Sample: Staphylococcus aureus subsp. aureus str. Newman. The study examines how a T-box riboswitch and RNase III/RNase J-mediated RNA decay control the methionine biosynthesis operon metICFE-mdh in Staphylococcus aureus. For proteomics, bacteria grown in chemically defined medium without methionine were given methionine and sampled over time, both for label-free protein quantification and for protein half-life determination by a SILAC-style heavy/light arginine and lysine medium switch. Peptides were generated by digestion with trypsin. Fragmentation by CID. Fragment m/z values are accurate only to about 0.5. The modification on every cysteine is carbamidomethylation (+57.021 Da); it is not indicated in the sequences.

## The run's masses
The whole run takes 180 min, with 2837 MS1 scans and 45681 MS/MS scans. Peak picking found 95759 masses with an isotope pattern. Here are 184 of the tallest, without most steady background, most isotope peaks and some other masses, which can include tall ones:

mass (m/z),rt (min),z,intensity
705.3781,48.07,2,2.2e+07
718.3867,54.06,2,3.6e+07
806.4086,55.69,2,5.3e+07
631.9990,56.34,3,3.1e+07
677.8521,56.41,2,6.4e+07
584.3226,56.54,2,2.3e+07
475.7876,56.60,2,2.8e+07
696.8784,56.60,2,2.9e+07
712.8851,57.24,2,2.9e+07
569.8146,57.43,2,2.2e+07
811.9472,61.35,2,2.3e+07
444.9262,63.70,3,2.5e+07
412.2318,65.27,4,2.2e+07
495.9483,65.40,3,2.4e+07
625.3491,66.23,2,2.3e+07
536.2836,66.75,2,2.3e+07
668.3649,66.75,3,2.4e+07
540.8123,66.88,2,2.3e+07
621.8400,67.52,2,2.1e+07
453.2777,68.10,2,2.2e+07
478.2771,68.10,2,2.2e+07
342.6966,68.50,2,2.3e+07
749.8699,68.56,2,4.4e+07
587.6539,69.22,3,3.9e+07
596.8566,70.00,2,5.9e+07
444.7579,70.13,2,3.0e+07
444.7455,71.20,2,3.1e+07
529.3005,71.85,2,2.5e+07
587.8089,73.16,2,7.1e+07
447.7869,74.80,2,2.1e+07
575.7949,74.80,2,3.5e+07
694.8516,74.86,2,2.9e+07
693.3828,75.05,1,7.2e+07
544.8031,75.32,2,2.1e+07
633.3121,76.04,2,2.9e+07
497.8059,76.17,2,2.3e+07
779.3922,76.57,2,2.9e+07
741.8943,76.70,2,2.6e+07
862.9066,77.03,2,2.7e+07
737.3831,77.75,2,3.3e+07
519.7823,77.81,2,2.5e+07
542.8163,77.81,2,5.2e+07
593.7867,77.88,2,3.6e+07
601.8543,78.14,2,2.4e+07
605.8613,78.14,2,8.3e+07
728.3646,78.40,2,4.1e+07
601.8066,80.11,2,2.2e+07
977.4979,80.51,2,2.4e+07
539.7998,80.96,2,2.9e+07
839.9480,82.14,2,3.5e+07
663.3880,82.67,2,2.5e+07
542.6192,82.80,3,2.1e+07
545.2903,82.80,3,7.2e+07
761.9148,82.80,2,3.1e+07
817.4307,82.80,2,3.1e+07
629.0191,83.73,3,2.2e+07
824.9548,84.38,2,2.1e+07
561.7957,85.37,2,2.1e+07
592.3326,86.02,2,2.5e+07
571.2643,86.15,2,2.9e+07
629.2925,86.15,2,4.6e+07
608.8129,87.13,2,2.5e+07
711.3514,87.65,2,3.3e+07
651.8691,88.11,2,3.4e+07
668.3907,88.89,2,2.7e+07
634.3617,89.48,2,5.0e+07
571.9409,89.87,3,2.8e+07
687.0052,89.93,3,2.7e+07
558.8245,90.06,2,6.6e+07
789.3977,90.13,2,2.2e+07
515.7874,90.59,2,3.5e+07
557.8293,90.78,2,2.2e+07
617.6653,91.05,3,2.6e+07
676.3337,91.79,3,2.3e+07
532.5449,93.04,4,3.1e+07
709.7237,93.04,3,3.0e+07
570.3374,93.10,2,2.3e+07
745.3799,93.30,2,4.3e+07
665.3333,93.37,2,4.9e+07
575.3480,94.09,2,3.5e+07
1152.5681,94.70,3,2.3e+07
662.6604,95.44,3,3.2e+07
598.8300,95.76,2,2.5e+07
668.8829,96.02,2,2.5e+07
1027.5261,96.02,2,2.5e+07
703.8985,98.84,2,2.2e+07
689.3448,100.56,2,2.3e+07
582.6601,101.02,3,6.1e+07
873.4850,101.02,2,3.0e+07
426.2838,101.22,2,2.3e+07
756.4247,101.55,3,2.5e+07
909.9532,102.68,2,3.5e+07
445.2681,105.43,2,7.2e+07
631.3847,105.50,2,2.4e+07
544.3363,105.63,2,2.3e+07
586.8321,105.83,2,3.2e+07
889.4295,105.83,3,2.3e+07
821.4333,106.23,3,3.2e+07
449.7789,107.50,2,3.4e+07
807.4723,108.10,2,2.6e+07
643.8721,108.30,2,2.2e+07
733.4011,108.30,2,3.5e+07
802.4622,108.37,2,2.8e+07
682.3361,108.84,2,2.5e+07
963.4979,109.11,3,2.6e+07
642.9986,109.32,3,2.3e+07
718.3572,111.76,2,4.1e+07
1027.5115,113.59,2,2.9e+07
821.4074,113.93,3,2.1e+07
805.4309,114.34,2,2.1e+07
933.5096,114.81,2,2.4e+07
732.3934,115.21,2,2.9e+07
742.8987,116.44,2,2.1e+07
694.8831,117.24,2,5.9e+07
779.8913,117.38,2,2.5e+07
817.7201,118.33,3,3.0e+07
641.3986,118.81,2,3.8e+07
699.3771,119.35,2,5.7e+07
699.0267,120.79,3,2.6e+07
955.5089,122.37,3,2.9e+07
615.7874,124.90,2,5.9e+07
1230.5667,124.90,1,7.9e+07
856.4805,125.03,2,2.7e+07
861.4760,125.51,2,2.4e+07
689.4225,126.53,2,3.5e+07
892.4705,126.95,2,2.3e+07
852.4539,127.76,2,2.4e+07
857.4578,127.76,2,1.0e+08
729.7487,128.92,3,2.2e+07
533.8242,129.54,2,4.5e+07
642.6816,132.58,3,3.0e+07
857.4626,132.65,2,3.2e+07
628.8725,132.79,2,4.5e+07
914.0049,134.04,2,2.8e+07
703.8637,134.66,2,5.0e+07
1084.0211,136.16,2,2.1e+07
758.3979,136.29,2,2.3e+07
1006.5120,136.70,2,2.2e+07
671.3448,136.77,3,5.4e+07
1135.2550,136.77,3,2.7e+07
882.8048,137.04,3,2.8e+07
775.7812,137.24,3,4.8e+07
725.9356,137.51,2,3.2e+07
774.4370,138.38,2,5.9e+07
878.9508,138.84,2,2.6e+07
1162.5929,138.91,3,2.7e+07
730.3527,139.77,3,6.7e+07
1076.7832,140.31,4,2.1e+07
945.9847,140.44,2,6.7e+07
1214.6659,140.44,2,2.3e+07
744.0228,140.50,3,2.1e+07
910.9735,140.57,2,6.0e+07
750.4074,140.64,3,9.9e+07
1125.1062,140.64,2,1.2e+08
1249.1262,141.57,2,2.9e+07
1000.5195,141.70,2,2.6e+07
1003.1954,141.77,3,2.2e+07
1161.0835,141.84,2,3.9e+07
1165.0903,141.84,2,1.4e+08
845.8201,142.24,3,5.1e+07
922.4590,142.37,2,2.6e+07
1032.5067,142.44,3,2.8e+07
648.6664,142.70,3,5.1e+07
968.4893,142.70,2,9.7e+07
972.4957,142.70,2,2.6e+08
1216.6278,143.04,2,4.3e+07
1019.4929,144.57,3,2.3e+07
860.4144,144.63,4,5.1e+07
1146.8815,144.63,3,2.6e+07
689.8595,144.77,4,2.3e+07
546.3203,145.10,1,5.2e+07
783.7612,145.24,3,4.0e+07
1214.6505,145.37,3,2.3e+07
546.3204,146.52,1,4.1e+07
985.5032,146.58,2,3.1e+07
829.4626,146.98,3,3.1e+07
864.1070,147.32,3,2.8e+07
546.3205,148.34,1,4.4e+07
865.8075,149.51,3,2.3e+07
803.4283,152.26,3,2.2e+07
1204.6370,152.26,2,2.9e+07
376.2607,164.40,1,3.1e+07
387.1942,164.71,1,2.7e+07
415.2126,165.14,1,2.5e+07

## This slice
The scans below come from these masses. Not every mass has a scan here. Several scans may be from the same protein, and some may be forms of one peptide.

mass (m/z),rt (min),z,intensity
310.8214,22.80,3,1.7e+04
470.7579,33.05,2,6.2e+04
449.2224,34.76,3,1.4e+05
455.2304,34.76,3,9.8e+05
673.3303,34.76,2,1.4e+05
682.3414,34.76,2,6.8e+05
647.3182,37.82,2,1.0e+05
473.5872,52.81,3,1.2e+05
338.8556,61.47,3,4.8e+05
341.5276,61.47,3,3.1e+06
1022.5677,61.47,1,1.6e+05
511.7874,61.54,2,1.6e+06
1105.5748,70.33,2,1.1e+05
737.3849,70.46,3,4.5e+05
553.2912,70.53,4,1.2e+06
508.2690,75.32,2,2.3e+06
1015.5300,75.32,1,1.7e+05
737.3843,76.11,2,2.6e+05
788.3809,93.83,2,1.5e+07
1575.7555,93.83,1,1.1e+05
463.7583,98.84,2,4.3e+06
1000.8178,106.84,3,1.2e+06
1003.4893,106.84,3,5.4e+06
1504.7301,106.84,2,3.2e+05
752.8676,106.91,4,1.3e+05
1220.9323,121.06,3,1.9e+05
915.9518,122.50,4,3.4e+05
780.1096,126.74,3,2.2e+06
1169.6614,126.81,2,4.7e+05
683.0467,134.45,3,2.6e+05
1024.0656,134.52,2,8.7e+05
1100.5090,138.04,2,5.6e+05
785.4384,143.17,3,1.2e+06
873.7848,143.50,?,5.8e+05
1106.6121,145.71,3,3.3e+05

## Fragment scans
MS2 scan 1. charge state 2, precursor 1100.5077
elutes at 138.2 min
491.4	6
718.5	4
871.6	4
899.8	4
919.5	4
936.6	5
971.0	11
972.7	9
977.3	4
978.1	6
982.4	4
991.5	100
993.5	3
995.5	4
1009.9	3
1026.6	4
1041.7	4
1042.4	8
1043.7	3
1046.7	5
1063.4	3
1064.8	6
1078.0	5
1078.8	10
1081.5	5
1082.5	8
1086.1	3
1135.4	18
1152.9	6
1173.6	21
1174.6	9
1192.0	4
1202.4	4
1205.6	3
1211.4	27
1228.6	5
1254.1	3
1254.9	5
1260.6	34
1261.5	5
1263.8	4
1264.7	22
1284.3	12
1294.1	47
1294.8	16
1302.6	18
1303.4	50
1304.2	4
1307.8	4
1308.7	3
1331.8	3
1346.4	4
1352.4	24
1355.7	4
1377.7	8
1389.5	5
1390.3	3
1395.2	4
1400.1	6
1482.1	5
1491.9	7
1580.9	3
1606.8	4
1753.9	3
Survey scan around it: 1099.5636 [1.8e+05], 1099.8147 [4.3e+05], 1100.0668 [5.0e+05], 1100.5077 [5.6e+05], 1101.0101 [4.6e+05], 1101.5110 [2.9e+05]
Peaks accounted for:
- y7, 871.6
- y8, 972.7
- y9, 1135.4
- y10, 1264.7
- y11, 1377.7
- y12, 1491.9
- y13, 1606.8
- y14, 1753.9
- y16^2+, 991.5
- b8, 936.6
- b10, 1228.6
- b8-17, 919.5
- b10-17, 1211.4
Peptide call: AFPMFDNIEYTEDIEVMK[Label:13C(6)15N(2)]
Match probability: 99%
Protein: Probable malate:quinone oxidoreductase 2 (mqo2, P65424)

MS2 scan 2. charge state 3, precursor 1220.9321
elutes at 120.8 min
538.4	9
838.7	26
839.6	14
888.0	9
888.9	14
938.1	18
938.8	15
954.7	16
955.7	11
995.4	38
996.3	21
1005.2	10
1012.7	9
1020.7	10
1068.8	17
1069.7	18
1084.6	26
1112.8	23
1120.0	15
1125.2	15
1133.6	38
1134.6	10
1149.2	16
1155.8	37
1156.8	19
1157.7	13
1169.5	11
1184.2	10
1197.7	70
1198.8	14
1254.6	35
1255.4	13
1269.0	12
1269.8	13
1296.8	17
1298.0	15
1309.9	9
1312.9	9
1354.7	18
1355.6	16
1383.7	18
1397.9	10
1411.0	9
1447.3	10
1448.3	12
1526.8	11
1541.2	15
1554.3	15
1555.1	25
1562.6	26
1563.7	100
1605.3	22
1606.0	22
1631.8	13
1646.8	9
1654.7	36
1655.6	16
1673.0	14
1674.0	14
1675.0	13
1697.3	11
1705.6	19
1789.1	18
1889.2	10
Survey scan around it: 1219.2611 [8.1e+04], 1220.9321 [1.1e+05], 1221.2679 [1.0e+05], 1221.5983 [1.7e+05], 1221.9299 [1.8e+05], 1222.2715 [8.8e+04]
Peaks accounted for:
- y8, 954.7
- y10, 1155.8
- y14, 1673.0
- y27^2+, 1562.6
- b5, 538.4
- b10, 1020.7
- b16^2+, 888.0
- b18^2+, 995.4
- y21^3+ or b15^2+, 838.7
- b19^2+ or y9, 1068.8
- y8 13C, 955.7
- y10 13C, 1156.8
- y14 13C, 1674.0
Peptide call: SIEAHPNATVQFNHEVVDFEQLSNGQWEVTVK[Label:13C(6)15N(2)]
Match probability: 90%
Protein: Probable malate:quinone oxidoreductase 2 (mqo2, P65424)

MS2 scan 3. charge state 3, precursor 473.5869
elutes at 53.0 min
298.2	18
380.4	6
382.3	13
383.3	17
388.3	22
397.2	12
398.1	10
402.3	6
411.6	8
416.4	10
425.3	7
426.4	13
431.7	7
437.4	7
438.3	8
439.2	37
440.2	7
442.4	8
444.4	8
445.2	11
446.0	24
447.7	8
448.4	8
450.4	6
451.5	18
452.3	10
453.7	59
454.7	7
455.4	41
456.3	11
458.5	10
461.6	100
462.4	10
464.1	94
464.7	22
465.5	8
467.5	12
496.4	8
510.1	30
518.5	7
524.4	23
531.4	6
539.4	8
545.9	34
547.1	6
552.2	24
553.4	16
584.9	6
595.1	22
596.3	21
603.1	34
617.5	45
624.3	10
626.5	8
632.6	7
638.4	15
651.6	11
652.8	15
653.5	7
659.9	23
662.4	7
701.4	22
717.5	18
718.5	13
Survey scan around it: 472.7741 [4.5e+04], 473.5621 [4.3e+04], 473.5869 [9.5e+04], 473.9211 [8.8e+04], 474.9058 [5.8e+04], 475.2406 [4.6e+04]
Peaks accounted for:
- y2, 298.2
- y4, 524.4
- y5, 638.4
- y6^2+, 388.3
- y7^2+, 453.7
- y9^2+, 545.9
- b8^2+, 448.4
- b8-18^2+, 439.2
- b4-18 or b7-18^2+, 382.3
Peptide call: QTVAIMHNPEIR[Label:13C(6)15N(4)]
Match probability: 99%
Protein: 2-dehydropantoate 2-reductase (panE, A0A0H3KJ19)

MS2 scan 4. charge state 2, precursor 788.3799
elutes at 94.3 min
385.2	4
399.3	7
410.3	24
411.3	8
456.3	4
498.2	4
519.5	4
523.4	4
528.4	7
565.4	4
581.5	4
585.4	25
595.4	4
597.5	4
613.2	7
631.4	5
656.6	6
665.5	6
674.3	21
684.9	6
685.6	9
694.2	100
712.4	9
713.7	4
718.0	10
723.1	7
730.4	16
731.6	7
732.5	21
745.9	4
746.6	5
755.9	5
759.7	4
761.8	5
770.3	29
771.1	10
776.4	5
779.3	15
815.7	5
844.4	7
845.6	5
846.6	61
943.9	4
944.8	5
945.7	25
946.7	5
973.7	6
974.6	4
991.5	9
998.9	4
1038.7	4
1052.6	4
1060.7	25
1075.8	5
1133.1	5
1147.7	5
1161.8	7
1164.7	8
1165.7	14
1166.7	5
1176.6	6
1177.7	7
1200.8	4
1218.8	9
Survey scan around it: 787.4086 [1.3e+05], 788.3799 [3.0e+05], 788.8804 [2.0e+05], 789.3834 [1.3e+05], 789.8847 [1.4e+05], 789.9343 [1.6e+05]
Peaks accounted for:
- y3, 399.3
- y4, 528.4
- y5, 585.4
- y6, 732.5
- y7, 846.6
- y8, 945.7
- y9, 1060.7
- y10, 1161.8
- y11, 1218.8
- b6, 631.4
- b7, 730.4
- b8, 844.4
- b9, 991.5
- b11, 1177.7
- y11-18, 1200.8
- b7-18, 712.4
- parent-18^2+, 779.3
- b8 13C, 845.6
- y8 13C, 946.7
Peptide call: IDEGTDVNFGELTR[Label:13C(6)15N(4)]
Match probability: 99%
Protein: Probable malate:quinone oxidoreductase 2 (mqo2, P65424)

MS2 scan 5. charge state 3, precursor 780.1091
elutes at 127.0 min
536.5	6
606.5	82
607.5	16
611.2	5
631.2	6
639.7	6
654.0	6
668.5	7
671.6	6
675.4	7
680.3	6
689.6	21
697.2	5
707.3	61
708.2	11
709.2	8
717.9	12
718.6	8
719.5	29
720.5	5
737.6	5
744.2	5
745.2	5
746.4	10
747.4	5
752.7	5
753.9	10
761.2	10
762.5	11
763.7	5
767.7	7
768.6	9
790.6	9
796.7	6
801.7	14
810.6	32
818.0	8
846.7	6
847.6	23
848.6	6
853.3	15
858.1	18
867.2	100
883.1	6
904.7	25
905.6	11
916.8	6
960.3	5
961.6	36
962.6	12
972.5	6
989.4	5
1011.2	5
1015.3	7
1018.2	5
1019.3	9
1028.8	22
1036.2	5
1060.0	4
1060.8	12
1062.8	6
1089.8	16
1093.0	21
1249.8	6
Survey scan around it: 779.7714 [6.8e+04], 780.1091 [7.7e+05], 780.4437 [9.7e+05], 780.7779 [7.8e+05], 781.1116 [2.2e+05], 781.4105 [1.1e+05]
Peaks accounted for:
- y5, 606.5
- y6, 719.5
- y7, 790.6
- y8, 847.6
- y9, 904.7
- y10, 961.6
- y12, 1089.8
- y14^2+, 675.4
- b10, 1249.8
- b11^2+, 654.0
- b12^2+, 689.6
- b13^2+, 717.9
- b14^2+, 746.4
- b16^2+, 810.6
- b17^2+, 867.2
- b20^2+, 1028.8
- b21^2+, 1093.0
- y20-18^2+, 1019.3
- b16-18^2+, 801.7
- b17-18^2+, 858.1
- y5 13C, 607.5
- y6 13C, 720.5
- y8 13C, 848.6
- y9 13C, 905.6
- y10 13C, 962.6
Peptide call: FK[Label:13C(6)15N(2)]QVTDYVFIGAGGGAIPLLQK[Label:13C(6)15N(2)]
Match probability: 99%
Protein: Probable malate:quinone oxidoreductase 2 (mqo2, P65424)

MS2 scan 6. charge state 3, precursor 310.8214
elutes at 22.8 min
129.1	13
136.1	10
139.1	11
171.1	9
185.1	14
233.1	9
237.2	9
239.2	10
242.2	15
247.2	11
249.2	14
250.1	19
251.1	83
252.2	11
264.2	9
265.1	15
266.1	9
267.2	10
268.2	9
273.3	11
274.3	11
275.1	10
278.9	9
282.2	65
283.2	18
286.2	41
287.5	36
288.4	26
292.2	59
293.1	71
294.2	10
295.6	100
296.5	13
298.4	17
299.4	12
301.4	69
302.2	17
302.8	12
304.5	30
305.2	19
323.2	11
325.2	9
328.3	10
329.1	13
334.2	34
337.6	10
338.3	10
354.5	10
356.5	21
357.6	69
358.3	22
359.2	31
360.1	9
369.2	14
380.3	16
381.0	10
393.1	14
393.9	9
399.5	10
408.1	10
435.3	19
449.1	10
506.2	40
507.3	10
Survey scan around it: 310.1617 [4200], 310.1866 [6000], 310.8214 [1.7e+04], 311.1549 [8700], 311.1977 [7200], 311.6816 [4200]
Peaks accounted for:
- y2, 286.2
- y5^2+, 325.2
- b2, 282.2
- b5^2+, 323.2
- immonium Y, 136.1
Peptide call: DR[Label:13C(6)15N(4)]YEAMK[Label:13C(6)15N(2)]
Match probability: 75%
Protein: Probable malate:quinone oxidoreductase 2 (mqo2, P65424), if the peptide is right

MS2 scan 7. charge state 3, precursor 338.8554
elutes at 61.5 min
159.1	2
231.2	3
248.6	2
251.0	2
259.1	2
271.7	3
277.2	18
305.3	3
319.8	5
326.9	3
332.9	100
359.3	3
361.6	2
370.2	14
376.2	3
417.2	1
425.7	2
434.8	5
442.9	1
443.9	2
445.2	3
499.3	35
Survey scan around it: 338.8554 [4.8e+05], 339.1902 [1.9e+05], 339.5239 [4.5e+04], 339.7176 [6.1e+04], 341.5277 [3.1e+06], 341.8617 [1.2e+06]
Peaks accounted for:
- y3, 359.3
- y5^2+, 277.2
- y6^2+, 370.2
- b3-17, 445.2
- b5-18^2+, 319.8
- parent-18^3+, 332.9
Peptide call: QFWGHLVK
Match probability: 99%
Protein: Probable malate:quinone oxidoreductase 2 (mqo2, P65424)

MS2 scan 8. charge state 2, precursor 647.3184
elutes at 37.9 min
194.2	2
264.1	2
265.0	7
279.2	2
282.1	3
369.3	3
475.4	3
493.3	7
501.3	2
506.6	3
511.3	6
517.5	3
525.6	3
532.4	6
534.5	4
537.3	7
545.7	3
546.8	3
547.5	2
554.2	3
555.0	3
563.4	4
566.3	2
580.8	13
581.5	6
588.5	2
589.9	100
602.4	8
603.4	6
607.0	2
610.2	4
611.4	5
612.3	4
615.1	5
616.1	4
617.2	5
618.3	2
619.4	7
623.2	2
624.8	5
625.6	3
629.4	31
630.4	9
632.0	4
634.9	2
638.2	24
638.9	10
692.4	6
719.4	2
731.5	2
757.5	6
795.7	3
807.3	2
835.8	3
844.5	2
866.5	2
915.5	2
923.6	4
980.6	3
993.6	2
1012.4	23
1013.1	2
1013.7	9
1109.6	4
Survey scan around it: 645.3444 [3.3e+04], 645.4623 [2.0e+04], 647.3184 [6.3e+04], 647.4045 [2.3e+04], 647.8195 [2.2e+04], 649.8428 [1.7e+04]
Peaks accounted for:
- y5, 602.4
- y6, 731.5
- y7, 844.5
- y8, 915.5
- y9, 1012.4
- y10^2+, 589.9
- b2, 282.1
- b5, 563.4
- b6, 692.4
- b8, 866.5
- b9, 980.6
- b10, 1109.6
- y10-18^2+, 580.8
- b2-18, 264.1
- b2-17, 265.0
- parent-18^2+, 638.2
Peptide call: DR[Label:13C(6)15N(4)]PAIESSNER[Label:13C(6)15N(4)]
Match probability: 99%
Protein: Probable malate:quinone oxidoreductase 2 (mqo2, P65424)

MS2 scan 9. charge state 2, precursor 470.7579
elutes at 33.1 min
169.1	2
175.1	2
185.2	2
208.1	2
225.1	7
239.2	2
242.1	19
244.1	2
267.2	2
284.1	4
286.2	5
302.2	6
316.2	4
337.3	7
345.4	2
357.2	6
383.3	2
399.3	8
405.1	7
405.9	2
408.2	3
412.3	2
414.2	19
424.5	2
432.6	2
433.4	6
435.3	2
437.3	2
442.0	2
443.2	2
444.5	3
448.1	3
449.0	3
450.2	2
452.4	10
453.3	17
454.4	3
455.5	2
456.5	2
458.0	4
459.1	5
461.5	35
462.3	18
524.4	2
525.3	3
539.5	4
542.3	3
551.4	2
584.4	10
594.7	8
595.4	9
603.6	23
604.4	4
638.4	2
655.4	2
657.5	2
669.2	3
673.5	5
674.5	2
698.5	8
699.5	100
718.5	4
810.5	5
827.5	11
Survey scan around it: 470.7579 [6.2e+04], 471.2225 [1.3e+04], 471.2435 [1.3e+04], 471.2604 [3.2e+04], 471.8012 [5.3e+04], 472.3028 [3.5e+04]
Peaks accounted for:
- y2, 286.2
- y3, 399.3
- y5, 584.4
- y6, 699.5
- y7, 827.5
- y7^2+, 414.2
- b2, 242.1
- b3, 357.2
- b5, 542.3
- y4-18, 452.4
- y7-17, 810.5
- b2-17, 225.1
- b5-17, 525.3
- b4-18 or y4-17, 453.3
- parent-18^2+, 461.5
Peptide call: IQDNALTR[Label:13C(6)15N(4)]
Match probability: 99%
Protein: 2-dehydropantoate 2-reductase (panE, A0A0H3KJ19)

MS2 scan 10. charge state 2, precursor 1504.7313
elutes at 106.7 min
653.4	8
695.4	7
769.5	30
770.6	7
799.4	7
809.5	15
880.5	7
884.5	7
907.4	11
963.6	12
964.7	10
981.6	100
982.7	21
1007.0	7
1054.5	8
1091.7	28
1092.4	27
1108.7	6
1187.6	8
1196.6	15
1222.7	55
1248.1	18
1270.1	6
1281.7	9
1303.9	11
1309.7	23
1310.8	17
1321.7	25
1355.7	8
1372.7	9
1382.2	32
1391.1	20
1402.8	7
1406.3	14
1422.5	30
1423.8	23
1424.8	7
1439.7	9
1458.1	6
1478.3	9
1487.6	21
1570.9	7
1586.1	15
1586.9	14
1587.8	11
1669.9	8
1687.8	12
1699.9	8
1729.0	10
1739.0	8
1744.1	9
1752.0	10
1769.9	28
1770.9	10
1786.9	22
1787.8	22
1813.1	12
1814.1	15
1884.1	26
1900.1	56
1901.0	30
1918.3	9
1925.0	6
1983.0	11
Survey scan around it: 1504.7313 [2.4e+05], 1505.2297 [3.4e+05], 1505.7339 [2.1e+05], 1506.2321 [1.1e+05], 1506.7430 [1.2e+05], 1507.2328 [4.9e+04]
Peaks accounted for:
- y7, 769.5
- y8, 884.5
- y9, 981.6
- y11, 1222.7
- y12, 1321.7
- y15, 1699.9
- y16, 1813.1
- y26^2+, 1391.1
- b12, 1196.6
- b13, 1309.7
- b14, 1423.8
- b16, 1687.8
- b17, 1786.9
- b18, 1900.1
- y9-18, 963.6
- y10-18, 1091.7
- y17-17, 1925.0
- b16-18, 1669.9
- b17-17, 1769.9
- a13, 1281.7
- b10 or y16^2+, 907.4
- y7 13C, 770.6
- y9 13C, 982.7
- b13 13C, 1310.8
- b14 13C, 1424.8
- b17-17 13C, 1770.9
- b17 13C, 1787.8
- y16 13C, 1814.1
- b18 13C, 1901.0
Peptide call: NNAGTGHAALCELNYTVLQPDGSIDIEK[Label:13C(6)15N(2)]
Match probability: 90%
Protein: Probable malate:quinone oxidoreductase 2 (mqo2, P65424)

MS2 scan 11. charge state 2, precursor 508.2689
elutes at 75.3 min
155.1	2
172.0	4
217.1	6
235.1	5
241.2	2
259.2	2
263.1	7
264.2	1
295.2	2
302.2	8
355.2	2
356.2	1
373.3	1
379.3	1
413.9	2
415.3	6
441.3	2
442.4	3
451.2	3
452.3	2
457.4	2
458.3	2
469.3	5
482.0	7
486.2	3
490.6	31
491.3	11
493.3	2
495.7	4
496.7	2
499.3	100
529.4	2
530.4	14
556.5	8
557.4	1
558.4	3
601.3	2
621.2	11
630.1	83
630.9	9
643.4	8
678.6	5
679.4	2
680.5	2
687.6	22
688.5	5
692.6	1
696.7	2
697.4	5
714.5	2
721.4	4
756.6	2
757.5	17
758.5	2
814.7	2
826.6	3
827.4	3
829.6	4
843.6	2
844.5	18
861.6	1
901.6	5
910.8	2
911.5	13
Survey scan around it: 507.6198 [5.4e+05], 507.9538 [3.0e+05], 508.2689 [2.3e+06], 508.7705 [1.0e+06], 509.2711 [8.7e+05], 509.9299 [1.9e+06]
Peaks accounted for:
- y2, 302.2
- y3, 415.3
- y4, 530.4
- y5, 643.4
- y6, 757.5
- y7, 844.5
- y8, 901.6
- b2, 172.0
- b3, 259.2
- b5, 486.2
- b6, 601.3
- b7, 714.5
- y7-18, 826.6
- y7-17, 827.4
- b5-17, 469.3
- b7-17, 697.4
- parent-18^2+, 499.3
- y6 13C, 758.5
Peptide call: NGSNLDLFK[Label:13C(6)15N(2)]
Match probability: 99%
Protein: Probable malate:quinone oxidoreductase 2 (mqo2, P65424)

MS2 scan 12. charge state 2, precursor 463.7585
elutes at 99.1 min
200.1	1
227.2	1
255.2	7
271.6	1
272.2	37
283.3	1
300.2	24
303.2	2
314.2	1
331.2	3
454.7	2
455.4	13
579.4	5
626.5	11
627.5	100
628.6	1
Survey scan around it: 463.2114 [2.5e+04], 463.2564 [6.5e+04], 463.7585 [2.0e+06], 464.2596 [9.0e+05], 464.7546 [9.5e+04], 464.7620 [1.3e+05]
Peaks accounted for: -
Peptide call: none found

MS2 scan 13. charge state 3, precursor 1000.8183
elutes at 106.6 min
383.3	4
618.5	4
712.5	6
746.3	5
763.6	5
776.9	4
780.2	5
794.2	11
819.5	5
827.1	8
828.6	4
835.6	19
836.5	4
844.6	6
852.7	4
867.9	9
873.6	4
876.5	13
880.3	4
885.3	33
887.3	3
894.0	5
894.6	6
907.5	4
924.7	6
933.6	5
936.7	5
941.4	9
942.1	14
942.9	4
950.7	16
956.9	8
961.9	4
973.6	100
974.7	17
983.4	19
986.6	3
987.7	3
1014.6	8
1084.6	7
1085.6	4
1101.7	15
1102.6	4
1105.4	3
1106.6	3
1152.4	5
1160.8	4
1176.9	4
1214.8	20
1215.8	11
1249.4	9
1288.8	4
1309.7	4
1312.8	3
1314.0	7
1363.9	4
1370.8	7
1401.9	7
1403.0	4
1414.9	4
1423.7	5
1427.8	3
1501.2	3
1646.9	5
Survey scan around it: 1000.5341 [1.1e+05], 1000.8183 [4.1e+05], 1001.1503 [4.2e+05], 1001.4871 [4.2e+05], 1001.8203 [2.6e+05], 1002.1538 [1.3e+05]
Compared with scan 10, the neutral mass is about 8.01 Da lighter. The peaks in common include that scan's b13 and b14. Shifted by that mass: that scan's y8 to 876.5, y9 to 973.6, y11 to 1214.8.
Peaks accounted for:
- y8, 876.5
- y9, 973.6
- y10, 1101.7
- y11, 1214.8
- y13, 1414.9
- b10, 907.5
- b13, 1309.7
- b14, 1423.7
- b14^2+, 712.5
- b15^2+, 794.2
- b16^2+, 844.6
- b18^2+, 950.7
- b19^2+, 1014.6
- b24^2+, 1249.4
- b27^2+, 1427.8
- y10-17, 1084.6
- b16-18^2+, 835.6
- b17-18^2+, 885.3
- b18-18^2+, 941.4
- y9 13C, 974.7
- y10-17 13C, 1085.6
- y10 13C, 1102.6
- y11 13C, 1215.8
Peptide call: NNAGTGHAALCELNYTVLQPDGSIDIEK
Match probability: 90%
Protein: Probable malate:quinone oxidoreductase 2 (mqo2, P65424)

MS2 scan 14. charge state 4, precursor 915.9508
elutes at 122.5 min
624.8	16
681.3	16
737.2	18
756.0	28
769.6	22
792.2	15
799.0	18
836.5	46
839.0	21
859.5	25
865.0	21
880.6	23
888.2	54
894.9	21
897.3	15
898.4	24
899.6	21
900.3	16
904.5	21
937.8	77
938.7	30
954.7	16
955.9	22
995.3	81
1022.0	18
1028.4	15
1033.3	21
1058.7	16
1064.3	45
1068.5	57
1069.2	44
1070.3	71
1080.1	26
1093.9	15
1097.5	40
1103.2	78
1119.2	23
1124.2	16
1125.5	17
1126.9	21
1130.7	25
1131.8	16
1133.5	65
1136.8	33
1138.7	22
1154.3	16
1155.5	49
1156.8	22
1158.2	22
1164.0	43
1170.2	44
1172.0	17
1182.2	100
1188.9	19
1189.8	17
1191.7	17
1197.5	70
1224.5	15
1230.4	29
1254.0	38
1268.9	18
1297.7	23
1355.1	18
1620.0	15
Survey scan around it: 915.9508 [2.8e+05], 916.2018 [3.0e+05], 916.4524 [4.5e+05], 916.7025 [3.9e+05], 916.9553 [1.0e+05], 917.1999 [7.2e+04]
Same neutral mass as scan 2, at another charge, but 2 min later. The peaks in common include that scan's b16^2+, b18^2+, y8 and y10.
Peaks accounted for:
- y6, 769.6
- y8, 954.7
- y10, 1155.5
- y11, 1268.9
- y19^2+, 1126.9
- b16^2+, 888.2
- b17^2+, 937.8
- b18^2+, 995.3
- b20^2+, 1133.5
- b20^3+, 756.0
- b21^2+, 1197.5
- b22^2+, 1254.0
- b28^3+, 1070.3
- b29^3+, 1103.2
- b30^3+, 1136.8
- y10-17, 1138.7
- b9-17, 904.5
- b20-18^2+, 1124.2
- y9 or b19^2+, 1068.5
Peptide call: SIEAHPNATVQFNHEVVDFEQLSNGQWEVTVK[Label:13C(6)15N(2)]
Match probability: 99%
Protein: Probable malate:quinone oxidoreductase 2 (mqo2, P65424)

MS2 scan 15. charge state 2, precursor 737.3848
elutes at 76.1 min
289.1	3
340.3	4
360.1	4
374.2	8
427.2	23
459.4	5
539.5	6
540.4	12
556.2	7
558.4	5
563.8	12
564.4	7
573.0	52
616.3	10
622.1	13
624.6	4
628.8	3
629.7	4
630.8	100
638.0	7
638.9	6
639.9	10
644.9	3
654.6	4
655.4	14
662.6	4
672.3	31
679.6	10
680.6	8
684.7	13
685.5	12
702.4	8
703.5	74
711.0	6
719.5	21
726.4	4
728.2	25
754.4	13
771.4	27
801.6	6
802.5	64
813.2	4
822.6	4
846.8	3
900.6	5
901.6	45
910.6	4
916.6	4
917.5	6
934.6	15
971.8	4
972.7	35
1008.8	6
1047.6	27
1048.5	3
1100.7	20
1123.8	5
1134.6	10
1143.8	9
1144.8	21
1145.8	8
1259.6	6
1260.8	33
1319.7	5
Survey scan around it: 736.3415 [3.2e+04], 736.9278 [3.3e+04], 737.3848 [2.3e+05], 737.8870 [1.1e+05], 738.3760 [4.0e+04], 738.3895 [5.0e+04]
Peaks accounted for:
- y3, 340.3
- y4, 427.2
- y5, 540.4
- y6, 703.5
- y7, 802.5
- y8, 901.6
- y9, 972.7
- y10, 1100.7
- y11, 1260.8
- y11^2+, 630.8
- b3, 374.2
- b5, 573.0
- b6, 672.3
- b7, 771.4
- b8, 934.6
- b9, 1047.6
- b10, 1134.6
- b12, 1319.7
- y11-18^2+, 622.1
- b5-17, 556.2
- b6-17, 655.4
- b7-17, 754.4
- b8-18, 916.6
- b8-17, 917.5
- b9 13C, 1048.5
Peptide call: NVCQAVVYISGQK[Label:13C(6)15N(2)]
Match probability: 99%
Protein: 2-dehydropantoate 2-reductase (panE, A0A0H3KJ19)

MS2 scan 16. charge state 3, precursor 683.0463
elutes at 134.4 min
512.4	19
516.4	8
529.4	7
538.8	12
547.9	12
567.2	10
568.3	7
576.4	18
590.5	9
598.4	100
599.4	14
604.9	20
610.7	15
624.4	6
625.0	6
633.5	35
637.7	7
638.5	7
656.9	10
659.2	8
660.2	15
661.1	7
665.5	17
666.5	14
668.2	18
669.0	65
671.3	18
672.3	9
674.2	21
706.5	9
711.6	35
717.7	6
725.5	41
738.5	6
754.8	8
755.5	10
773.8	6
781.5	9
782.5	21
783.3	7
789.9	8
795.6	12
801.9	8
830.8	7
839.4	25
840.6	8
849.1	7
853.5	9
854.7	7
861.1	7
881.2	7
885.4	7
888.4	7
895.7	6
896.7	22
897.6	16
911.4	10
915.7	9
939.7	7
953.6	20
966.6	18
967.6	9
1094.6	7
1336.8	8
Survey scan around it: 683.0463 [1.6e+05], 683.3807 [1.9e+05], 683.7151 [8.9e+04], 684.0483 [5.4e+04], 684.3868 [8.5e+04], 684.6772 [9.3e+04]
Peaks accounted for:
- y5, 598.4
- y6, 711.6
- y7, 782.5
- y8, 839.4
- y9, 896.7
- y10, 953.6
- y14^2+, 671.3
- b6, 706.5
- b7, 853.5
- b8, 966.6
- b10, 1094.6
- b10^2+, 547.9
- b11^2+, 576.4
- b12^2+, 604.9
- b13^2+, 633.5
- b14, 1336.8
- b14^2+, 669.0
- b15^2+, 725.5
- b16^2+, 773.8
- b10-18^2+, 538.8
- b13-18^2+, 624.4
- y5 13C, 599.4
- y8 13C, 840.6
- b8 13C, 967.6
Peptide call: QVTDYVFIGAGGGAIPLLQK
Match probability: 98%
Protein: Probable malate:quinone oxidoreductase 2 (mqo2, P65424)

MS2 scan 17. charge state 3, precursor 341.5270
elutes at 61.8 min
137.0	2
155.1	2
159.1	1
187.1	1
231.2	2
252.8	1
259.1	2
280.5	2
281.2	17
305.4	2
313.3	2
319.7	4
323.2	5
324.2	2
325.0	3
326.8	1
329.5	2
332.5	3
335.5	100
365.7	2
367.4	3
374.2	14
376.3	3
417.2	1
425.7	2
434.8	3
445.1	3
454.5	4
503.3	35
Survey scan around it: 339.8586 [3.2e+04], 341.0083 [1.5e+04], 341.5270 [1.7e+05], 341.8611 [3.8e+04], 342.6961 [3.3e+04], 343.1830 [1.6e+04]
Compared with scan 7, the neutral mass is about 8.01 Da heavier. Shifted by that mass, divided by the ion's charge: that scan's y3 to 367.4, y5^2+ to 281.2, y6^2+ to 374.2.
Peaks accounted for:
- y1, 155.1
- y3, 367.4
- y5^2+, 281.2
- y6^2+, 374.2
- b7^2+, 434.8
- b2-17, 259.1
- b3-17, 445.1
- parent-18^3+, 335.5
Peptide call: QFWGHLVK[Label:13C(6)15N(2)]
Match probability: 99%
Protein: Probable malate:quinone oxidoreductase 2 (mqo2, P65424)

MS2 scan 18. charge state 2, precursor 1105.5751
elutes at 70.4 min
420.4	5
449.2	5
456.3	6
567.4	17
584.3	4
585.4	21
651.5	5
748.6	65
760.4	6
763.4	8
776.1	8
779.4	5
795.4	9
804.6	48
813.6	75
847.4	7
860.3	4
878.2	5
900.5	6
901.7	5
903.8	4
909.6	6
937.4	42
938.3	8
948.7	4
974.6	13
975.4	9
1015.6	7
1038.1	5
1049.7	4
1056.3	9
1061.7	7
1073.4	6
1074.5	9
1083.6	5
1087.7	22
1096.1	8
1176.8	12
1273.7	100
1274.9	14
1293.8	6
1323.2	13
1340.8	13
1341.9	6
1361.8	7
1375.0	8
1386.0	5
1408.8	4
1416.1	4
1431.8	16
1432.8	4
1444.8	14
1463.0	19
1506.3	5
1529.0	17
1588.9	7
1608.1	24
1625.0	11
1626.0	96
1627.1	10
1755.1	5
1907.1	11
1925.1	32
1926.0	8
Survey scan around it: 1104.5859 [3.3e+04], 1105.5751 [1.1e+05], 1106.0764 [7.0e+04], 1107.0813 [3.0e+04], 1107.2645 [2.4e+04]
Peaks accounted for:
- y5, 651.5
- y6, 748.6
- y7, 847.4
- y8, 948.7
- y10, 1176.8
- y11, 1273.7
- y12, 1375.0
- y13, 1431.8
- y14, 1529.0
- y15, 1626.0
- y15^2+, 813.6
- y16, 1755.1
- y16^2+, 878.2
- y18^2+, 974.6
- y19^2+, 1056.3
- b4, 456.3
- b5, 585.4
- b7, 779.4
- b14, 1463.0
- b18, 1925.1
- y9-18, 1061.7
- y15-18^2+, 804.6
- b5-18, 567.4
- b14-18, 1444.8
- b18-18, 1907.1
- a9, 909.6
- b9 or y17-18^2+, 937.4
- y11 13C, 1274.9
- y13 13C, 1432.8
- y15 13C, 1627.1
- b18 13C, 1926.0
Peptide call: VYGK[Label:13C(6)15N(2)]EPPGTPPMTVPHLDTR[Label:13C(6)15N(4)]
Match probability: 99%
Protein: Probable malate:quinone oxidoreductase 2 (mqo2, P65424)

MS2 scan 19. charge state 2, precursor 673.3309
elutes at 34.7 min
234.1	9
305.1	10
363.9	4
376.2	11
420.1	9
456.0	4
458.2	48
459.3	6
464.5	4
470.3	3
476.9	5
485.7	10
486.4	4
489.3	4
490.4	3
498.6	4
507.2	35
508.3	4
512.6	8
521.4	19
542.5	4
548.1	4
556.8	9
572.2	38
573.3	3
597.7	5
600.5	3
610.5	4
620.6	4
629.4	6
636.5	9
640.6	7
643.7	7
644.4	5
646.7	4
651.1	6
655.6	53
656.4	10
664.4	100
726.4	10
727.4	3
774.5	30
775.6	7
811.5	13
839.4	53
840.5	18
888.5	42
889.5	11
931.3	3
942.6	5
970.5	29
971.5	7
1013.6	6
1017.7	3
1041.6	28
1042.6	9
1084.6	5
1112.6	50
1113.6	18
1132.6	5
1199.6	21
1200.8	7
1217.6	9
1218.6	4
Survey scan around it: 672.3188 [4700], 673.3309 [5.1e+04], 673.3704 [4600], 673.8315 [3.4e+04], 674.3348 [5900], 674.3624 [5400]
Peaks accounted for:
- y2, 234.1
- y3, 305.1
- y4, 376.2
- y5, 507.2
- y8, 774.5
- y9, 888.5
- y11, 1132.6
- b4, 458.2
- b5, 572.2
- b7, 726.4
- b8, 839.4
- b8^2+, 420.1
- b9, 970.5
- b9^2+, 485.7
- b10, 1041.6
- b10^2+, 521.4
- b11, 1112.6
- b11^2+, 556.8
- b12, 1199.6
- y5-18, 489.3
- a9, 942.6
- a10, 1013.6
- a11, 1084.6
- parent-18^2+, 664.4
- b4 13C, 459.3
- y5 13C, 508.3
- b5 13C, 573.3
- b7 13C, 727.4
- y8 13C, 775.6
- b8 13C, 840.5
- y9 13C, 889.5
- b9 13C, 971.5
- b10 13C, 1042.6
- b11 13C, 1113.6
- b12 13C, 1200.8
Peptide call: GREDNPGIMAASK
Match probability: 99%
Protein: Probable malate:quinone oxidoreductase 2 (mqo2, P65424)

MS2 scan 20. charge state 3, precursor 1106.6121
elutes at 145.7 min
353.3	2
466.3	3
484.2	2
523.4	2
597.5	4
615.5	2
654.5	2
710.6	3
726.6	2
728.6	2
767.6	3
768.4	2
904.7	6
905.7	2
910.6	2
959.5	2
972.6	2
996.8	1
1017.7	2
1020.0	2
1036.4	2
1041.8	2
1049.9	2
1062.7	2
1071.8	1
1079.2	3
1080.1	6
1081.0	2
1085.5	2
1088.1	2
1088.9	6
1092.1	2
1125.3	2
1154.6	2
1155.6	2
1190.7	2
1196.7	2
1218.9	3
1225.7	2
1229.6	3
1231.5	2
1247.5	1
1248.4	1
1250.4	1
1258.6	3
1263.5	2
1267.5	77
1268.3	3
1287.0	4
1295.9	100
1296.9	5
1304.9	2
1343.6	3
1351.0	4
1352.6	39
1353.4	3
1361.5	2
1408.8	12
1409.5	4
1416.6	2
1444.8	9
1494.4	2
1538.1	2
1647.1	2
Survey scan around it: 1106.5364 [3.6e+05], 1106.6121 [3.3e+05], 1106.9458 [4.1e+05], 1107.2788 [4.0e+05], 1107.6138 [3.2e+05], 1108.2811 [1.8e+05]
Peaks accounted for:
- y8, 904.7
- y23^2+, 1218.9
- y25^2+, 1295.9
- y26^2+, 1352.6
- y27^2+, 1408.8
- y28^2+, 1444.8
- b6, 615.5
- b7, 728.6
- b5-18, 484.2
- b6-18, 597.5
- y24^2+ or b14, 1267.5
- y8 13C, 905.7
Peptide call: MLSVAIIGPGAVGTTIAYELQQSLPHTTLIGR[Label:13C(6)15N(4)]
Match probability: 90%
Protein: 2-dehydropantoate 2-reductase (panE, A0A0H3KJ19)

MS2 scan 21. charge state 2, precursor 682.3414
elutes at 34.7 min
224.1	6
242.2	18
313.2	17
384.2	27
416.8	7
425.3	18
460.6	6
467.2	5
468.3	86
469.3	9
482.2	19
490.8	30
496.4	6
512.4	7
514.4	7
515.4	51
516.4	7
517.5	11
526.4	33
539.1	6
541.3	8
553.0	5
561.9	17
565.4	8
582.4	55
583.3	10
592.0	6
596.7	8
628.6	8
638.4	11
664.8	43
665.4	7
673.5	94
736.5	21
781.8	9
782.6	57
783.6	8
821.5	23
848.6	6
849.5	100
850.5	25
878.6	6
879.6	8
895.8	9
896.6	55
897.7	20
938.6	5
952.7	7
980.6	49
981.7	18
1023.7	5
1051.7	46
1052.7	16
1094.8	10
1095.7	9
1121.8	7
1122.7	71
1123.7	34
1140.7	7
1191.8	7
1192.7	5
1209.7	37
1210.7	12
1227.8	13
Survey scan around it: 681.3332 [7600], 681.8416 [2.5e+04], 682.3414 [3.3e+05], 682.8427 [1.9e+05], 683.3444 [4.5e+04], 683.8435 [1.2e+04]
Peaks accounted for:
- y2, 242.2
- y3, 313.2
- y5, 515.4
- y6, 628.6
- y8, 782.6
- y9, 896.6
- y11, 1140.7
- b4, 468.3
- b5, 582.4
- b7, 736.5
- b8, 849.5
- b8^2+, 425.3
- b9, 980.6
- b9^2+, 490.8
- b10, 1051.7
- b10^2+, 526.4
- b11, 1122.7
- b12, 1209.7
- y9-18, 878.6
- y9-17, 879.6
- b5-17, 565.4
- b12-18, 1191.8
- a8, 821.5
- a10, 1023.7
- b11^2+ or y11-18^2+, 561.9
- parent-18^2+, 673.5
- b4 13C, 469.3
- y5 13C, 516.4
- b5 13C, 583.3
- y8 13C, 783.6
- b8 13C, 850.5
- y9 13C, 897.7
- b9 13C, 981.7
- b10 13C, 1052.7
- b11 13C, 1123.7
- b12 13C, 1210.7
Peptide call: GR[Label:13C(6)15N(4)]EDNPGIMAASK[Label:13C(6)15N(2)]
Match probability: 99%
Protein: Probable malate:quinone oxidoreductase 2 (mqo2, P65424)

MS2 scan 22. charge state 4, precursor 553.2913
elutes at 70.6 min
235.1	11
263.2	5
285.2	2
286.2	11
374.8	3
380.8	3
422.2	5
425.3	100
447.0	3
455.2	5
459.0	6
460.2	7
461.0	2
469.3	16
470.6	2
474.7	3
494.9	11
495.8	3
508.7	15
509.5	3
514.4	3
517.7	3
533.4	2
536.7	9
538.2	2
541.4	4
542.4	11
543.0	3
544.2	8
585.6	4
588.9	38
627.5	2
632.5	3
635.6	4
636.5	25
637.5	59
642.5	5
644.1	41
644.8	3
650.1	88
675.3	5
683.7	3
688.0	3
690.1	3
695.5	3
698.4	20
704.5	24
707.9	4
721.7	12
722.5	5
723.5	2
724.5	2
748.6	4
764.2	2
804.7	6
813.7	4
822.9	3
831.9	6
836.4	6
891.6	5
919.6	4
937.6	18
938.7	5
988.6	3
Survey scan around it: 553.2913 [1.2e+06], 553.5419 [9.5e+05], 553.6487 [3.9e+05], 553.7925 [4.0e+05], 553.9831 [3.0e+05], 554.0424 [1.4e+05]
Peaks accounted for:
- y2, 286.2
- y4, 514.4
- y10^2+, 588.9
- y11^2+, 637.5
- y11^3+, 425.3
- y12^2+, 688.0
- y15^2+, 813.7
- y18^3+, 650.1
- y19^3+, 704.5
- b2, 263.2
- b8, 836.4
- b9^2+, 469.3
- b10-18^2+, 508.7
- a2, 235.1
Peptide call: VYGK[Label:13C(6)15N(2)]EPPGTPPMTVPHLDTR[Label:13C(6)15N(4)]
Match probability: 99%
Protein: Probable malate:quinone oxidoreductase 2 (mqo2, P65424)

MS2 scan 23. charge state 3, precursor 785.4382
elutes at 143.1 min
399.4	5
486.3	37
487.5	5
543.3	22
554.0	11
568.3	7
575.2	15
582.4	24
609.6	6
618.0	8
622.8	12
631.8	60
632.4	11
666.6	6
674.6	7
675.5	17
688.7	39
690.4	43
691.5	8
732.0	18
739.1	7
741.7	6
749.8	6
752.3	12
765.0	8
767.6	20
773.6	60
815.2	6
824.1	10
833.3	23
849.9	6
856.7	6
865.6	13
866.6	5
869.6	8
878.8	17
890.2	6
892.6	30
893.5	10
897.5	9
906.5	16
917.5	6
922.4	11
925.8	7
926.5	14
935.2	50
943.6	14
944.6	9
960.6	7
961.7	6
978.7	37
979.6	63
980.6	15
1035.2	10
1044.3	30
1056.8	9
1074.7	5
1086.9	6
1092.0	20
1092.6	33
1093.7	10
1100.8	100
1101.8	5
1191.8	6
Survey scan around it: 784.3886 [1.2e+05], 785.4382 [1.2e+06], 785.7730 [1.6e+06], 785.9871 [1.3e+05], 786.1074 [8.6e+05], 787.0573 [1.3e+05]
Peaks accounted for:
- y3, 399.4
- y4, 486.3
- y5, 543.3
- y6, 690.4
- y8, 892.6
- y9, 979.6
- y10, 1092.6
- y11, 1191.8
- b7, 752.3
- b8, 865.6
- b11^2+, 554.0
- b12^2+, 582.4
- b13^2+, 631.8
- b15^2+, 732.0
- b17^2+, 833.3
- b18^2+, 906.5
- b19^2+, 935.2
- b21^2+, 1044.3
- b22^2+, 1100.8
- y10-18, 1074.7
- b9-18, 960.6
- b16-18^2+, 773.6
- b17-18^2+, 824.1
- b18-18^2+, 897.5
- b21-18^2+, 1035.2
- b14^2+ or y14^2+, 688.7
- b9 or b20^2+, 978.7
- y4 13C, 487.5
- y6 13C, 691.5
- b8 13C, 866.6
- y8 13C, 893.5
- y9 13C, 980.6
- y10 13C, 1093.7
Peptide call: SNSK[Label:13C(6)15N(2)]DIVLIGAGVLSTTFGSMLK[Label:13C(6)15N(2)]
Match probability: 99%
Protein: Probable malate:quinone oxidoreductase 2 (mqo2, P65424)

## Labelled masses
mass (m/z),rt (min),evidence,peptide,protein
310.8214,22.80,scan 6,DR[Label:13C(6)15N(4)]YEAMK[Label:13C(6)15N(2)] (uncertain),"mqo2, if the peptide is right"
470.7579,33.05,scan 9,IQDNALTR[Label:13C(6)15N(4)],panE
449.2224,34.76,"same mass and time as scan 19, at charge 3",GREDNPGIMAASK,mqo2
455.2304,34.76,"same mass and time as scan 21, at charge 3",GR[Label:13C(6)15N(4)]EDNPGIMAASK[Label:13C(6)15N(2)],mqo2
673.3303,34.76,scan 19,GREDNPGIMAASK,mqo2
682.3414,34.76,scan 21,GR[Label:13C(6)15N(4)]EDNPGIMAASK[Label:13C(6)15N(2)],mqo2
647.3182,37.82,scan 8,DR[Label:13C(6)15N(4)]PAIESSNER[Label:13C(6)15N(4)],mqo2
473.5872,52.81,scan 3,QTVAIMHNPEIR[Label:13C(6)15N(4)],panE
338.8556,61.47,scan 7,QFWGHLVK,mqo2
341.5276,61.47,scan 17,QFWGHLVK[Label:13C(6)15N(2)],mqo2
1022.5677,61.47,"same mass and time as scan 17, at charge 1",QFWGHLVK[Label:13C(6)15N(2)],mqo2
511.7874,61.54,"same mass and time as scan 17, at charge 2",QFWGHLVK[Label:13C(6)15N(2)],mqo2
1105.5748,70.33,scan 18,VYGK[Label:13C(6)15N(2)]EPPGTPPMTVPHLDTR[Label:13C(6)15N(4)],mqo2
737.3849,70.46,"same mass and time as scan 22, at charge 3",VYGK[Label:13C(6)15N(2)]EPPGTPPMTVPHLDTR[Label:13C(6)15N(4)],mqo2
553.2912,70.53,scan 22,VYGK[Label:13C(6)15N(2)]EPPGTPPMTVPHLDTR[Label:13C(6)15N(4)],mqo2
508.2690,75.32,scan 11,NGSNLDLFK[Label:13C(6)15N(2)],mqo2
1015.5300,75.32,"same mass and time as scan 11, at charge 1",NGSNLDLFK[Label:13C(6)15N(2)],mqo2
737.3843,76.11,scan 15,NVCQAVVYISGQK[Label:13C(6)15N(2)],panE
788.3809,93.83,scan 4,IDEGTDVNFGELTR[Label:13C(6)15N(4)],mqo2
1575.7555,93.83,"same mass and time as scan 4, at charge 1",IDEGTDVNFGELTR[Label:13C(6)15N(4)],mqo2
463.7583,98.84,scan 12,unknown,-
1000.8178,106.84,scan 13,NNAGTGHAALCELNYTVLQPDGSIDIEK,mqo2
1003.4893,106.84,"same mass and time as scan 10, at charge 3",NNAGTGHAALCELNYTVLQPDGSIDIEK[Label:13C(6)15N(2)],mqo2
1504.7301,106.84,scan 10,NNAGTGHAALCELNYTVLQPDGSIDIEK[Label:13C(6)15N(2)],mqo2
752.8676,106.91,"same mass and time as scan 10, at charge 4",NNAGTGHAALCELNYTVLQPDGSIDIEK[Label:13C(6)15N(2)],mqo2
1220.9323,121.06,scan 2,SIEAHPNATVQFNHEVVDFEQLSNGQWEVTVK[Label:13C(6)15N(2)],mqo2
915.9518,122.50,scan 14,SIEAHPNATVQFNHEVVDFEQLSNGQWEVTVK[Label:13C(6)15N(2)],mqo2
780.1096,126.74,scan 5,FK[Label:13C(6)15N(2)]QVTDYVFIGAGGGAIPLLQK[Label:13C(6)15N(2)],mqo2
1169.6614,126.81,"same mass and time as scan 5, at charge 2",FK[Label:13C(6)15N(2)]QVTDYVFIGAGGGAIPLLQK[Label:13C(6)15N(2)],mqo2
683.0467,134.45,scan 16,QVTDYVFIGAGGGAIPLLQK,mqo2
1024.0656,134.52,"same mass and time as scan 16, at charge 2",QVTDYVFIGAGGGAIPLLQK,mqo2
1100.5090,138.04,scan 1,AFPMFDNIEYTEDIEVMK[Label:13C(6)15N(2)],mqo2
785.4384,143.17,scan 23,SNSK[Label:13C(6)15N(2)]DIVLIGAGVLSTTFGSMLK[Label:13C(6)15N(2)],mqo2
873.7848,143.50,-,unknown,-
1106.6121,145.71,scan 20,MLSVAIIGPGAVGTTIAYELQQSLPHTTLIGR[Label:13C(6)15N(4)],panE

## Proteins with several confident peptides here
- Scans 1, 2, 4, 5, 7, 8, 10, 11, 13, 14, 16, 17, 18, 19, 21, 22 and 23: 12 peptides of Probable malate:quinone oxidoreductase 2 (mqo2, P65424). These scans cover residues 4-26, 41-79, 92-99, 137-154, 163-189, 194-225, 233-254, 288-307 and 330-338 of its 498 residues. Scan 6 may belong here too.
- Scans 3, 9, 15 and 20: 4 peptides of 2-dehydropantoate 2-reductase (panE, A0A0H3KJ19). These scans cover residues 1-32, 108-120, 135-142 and 184-195 of its 286 residues.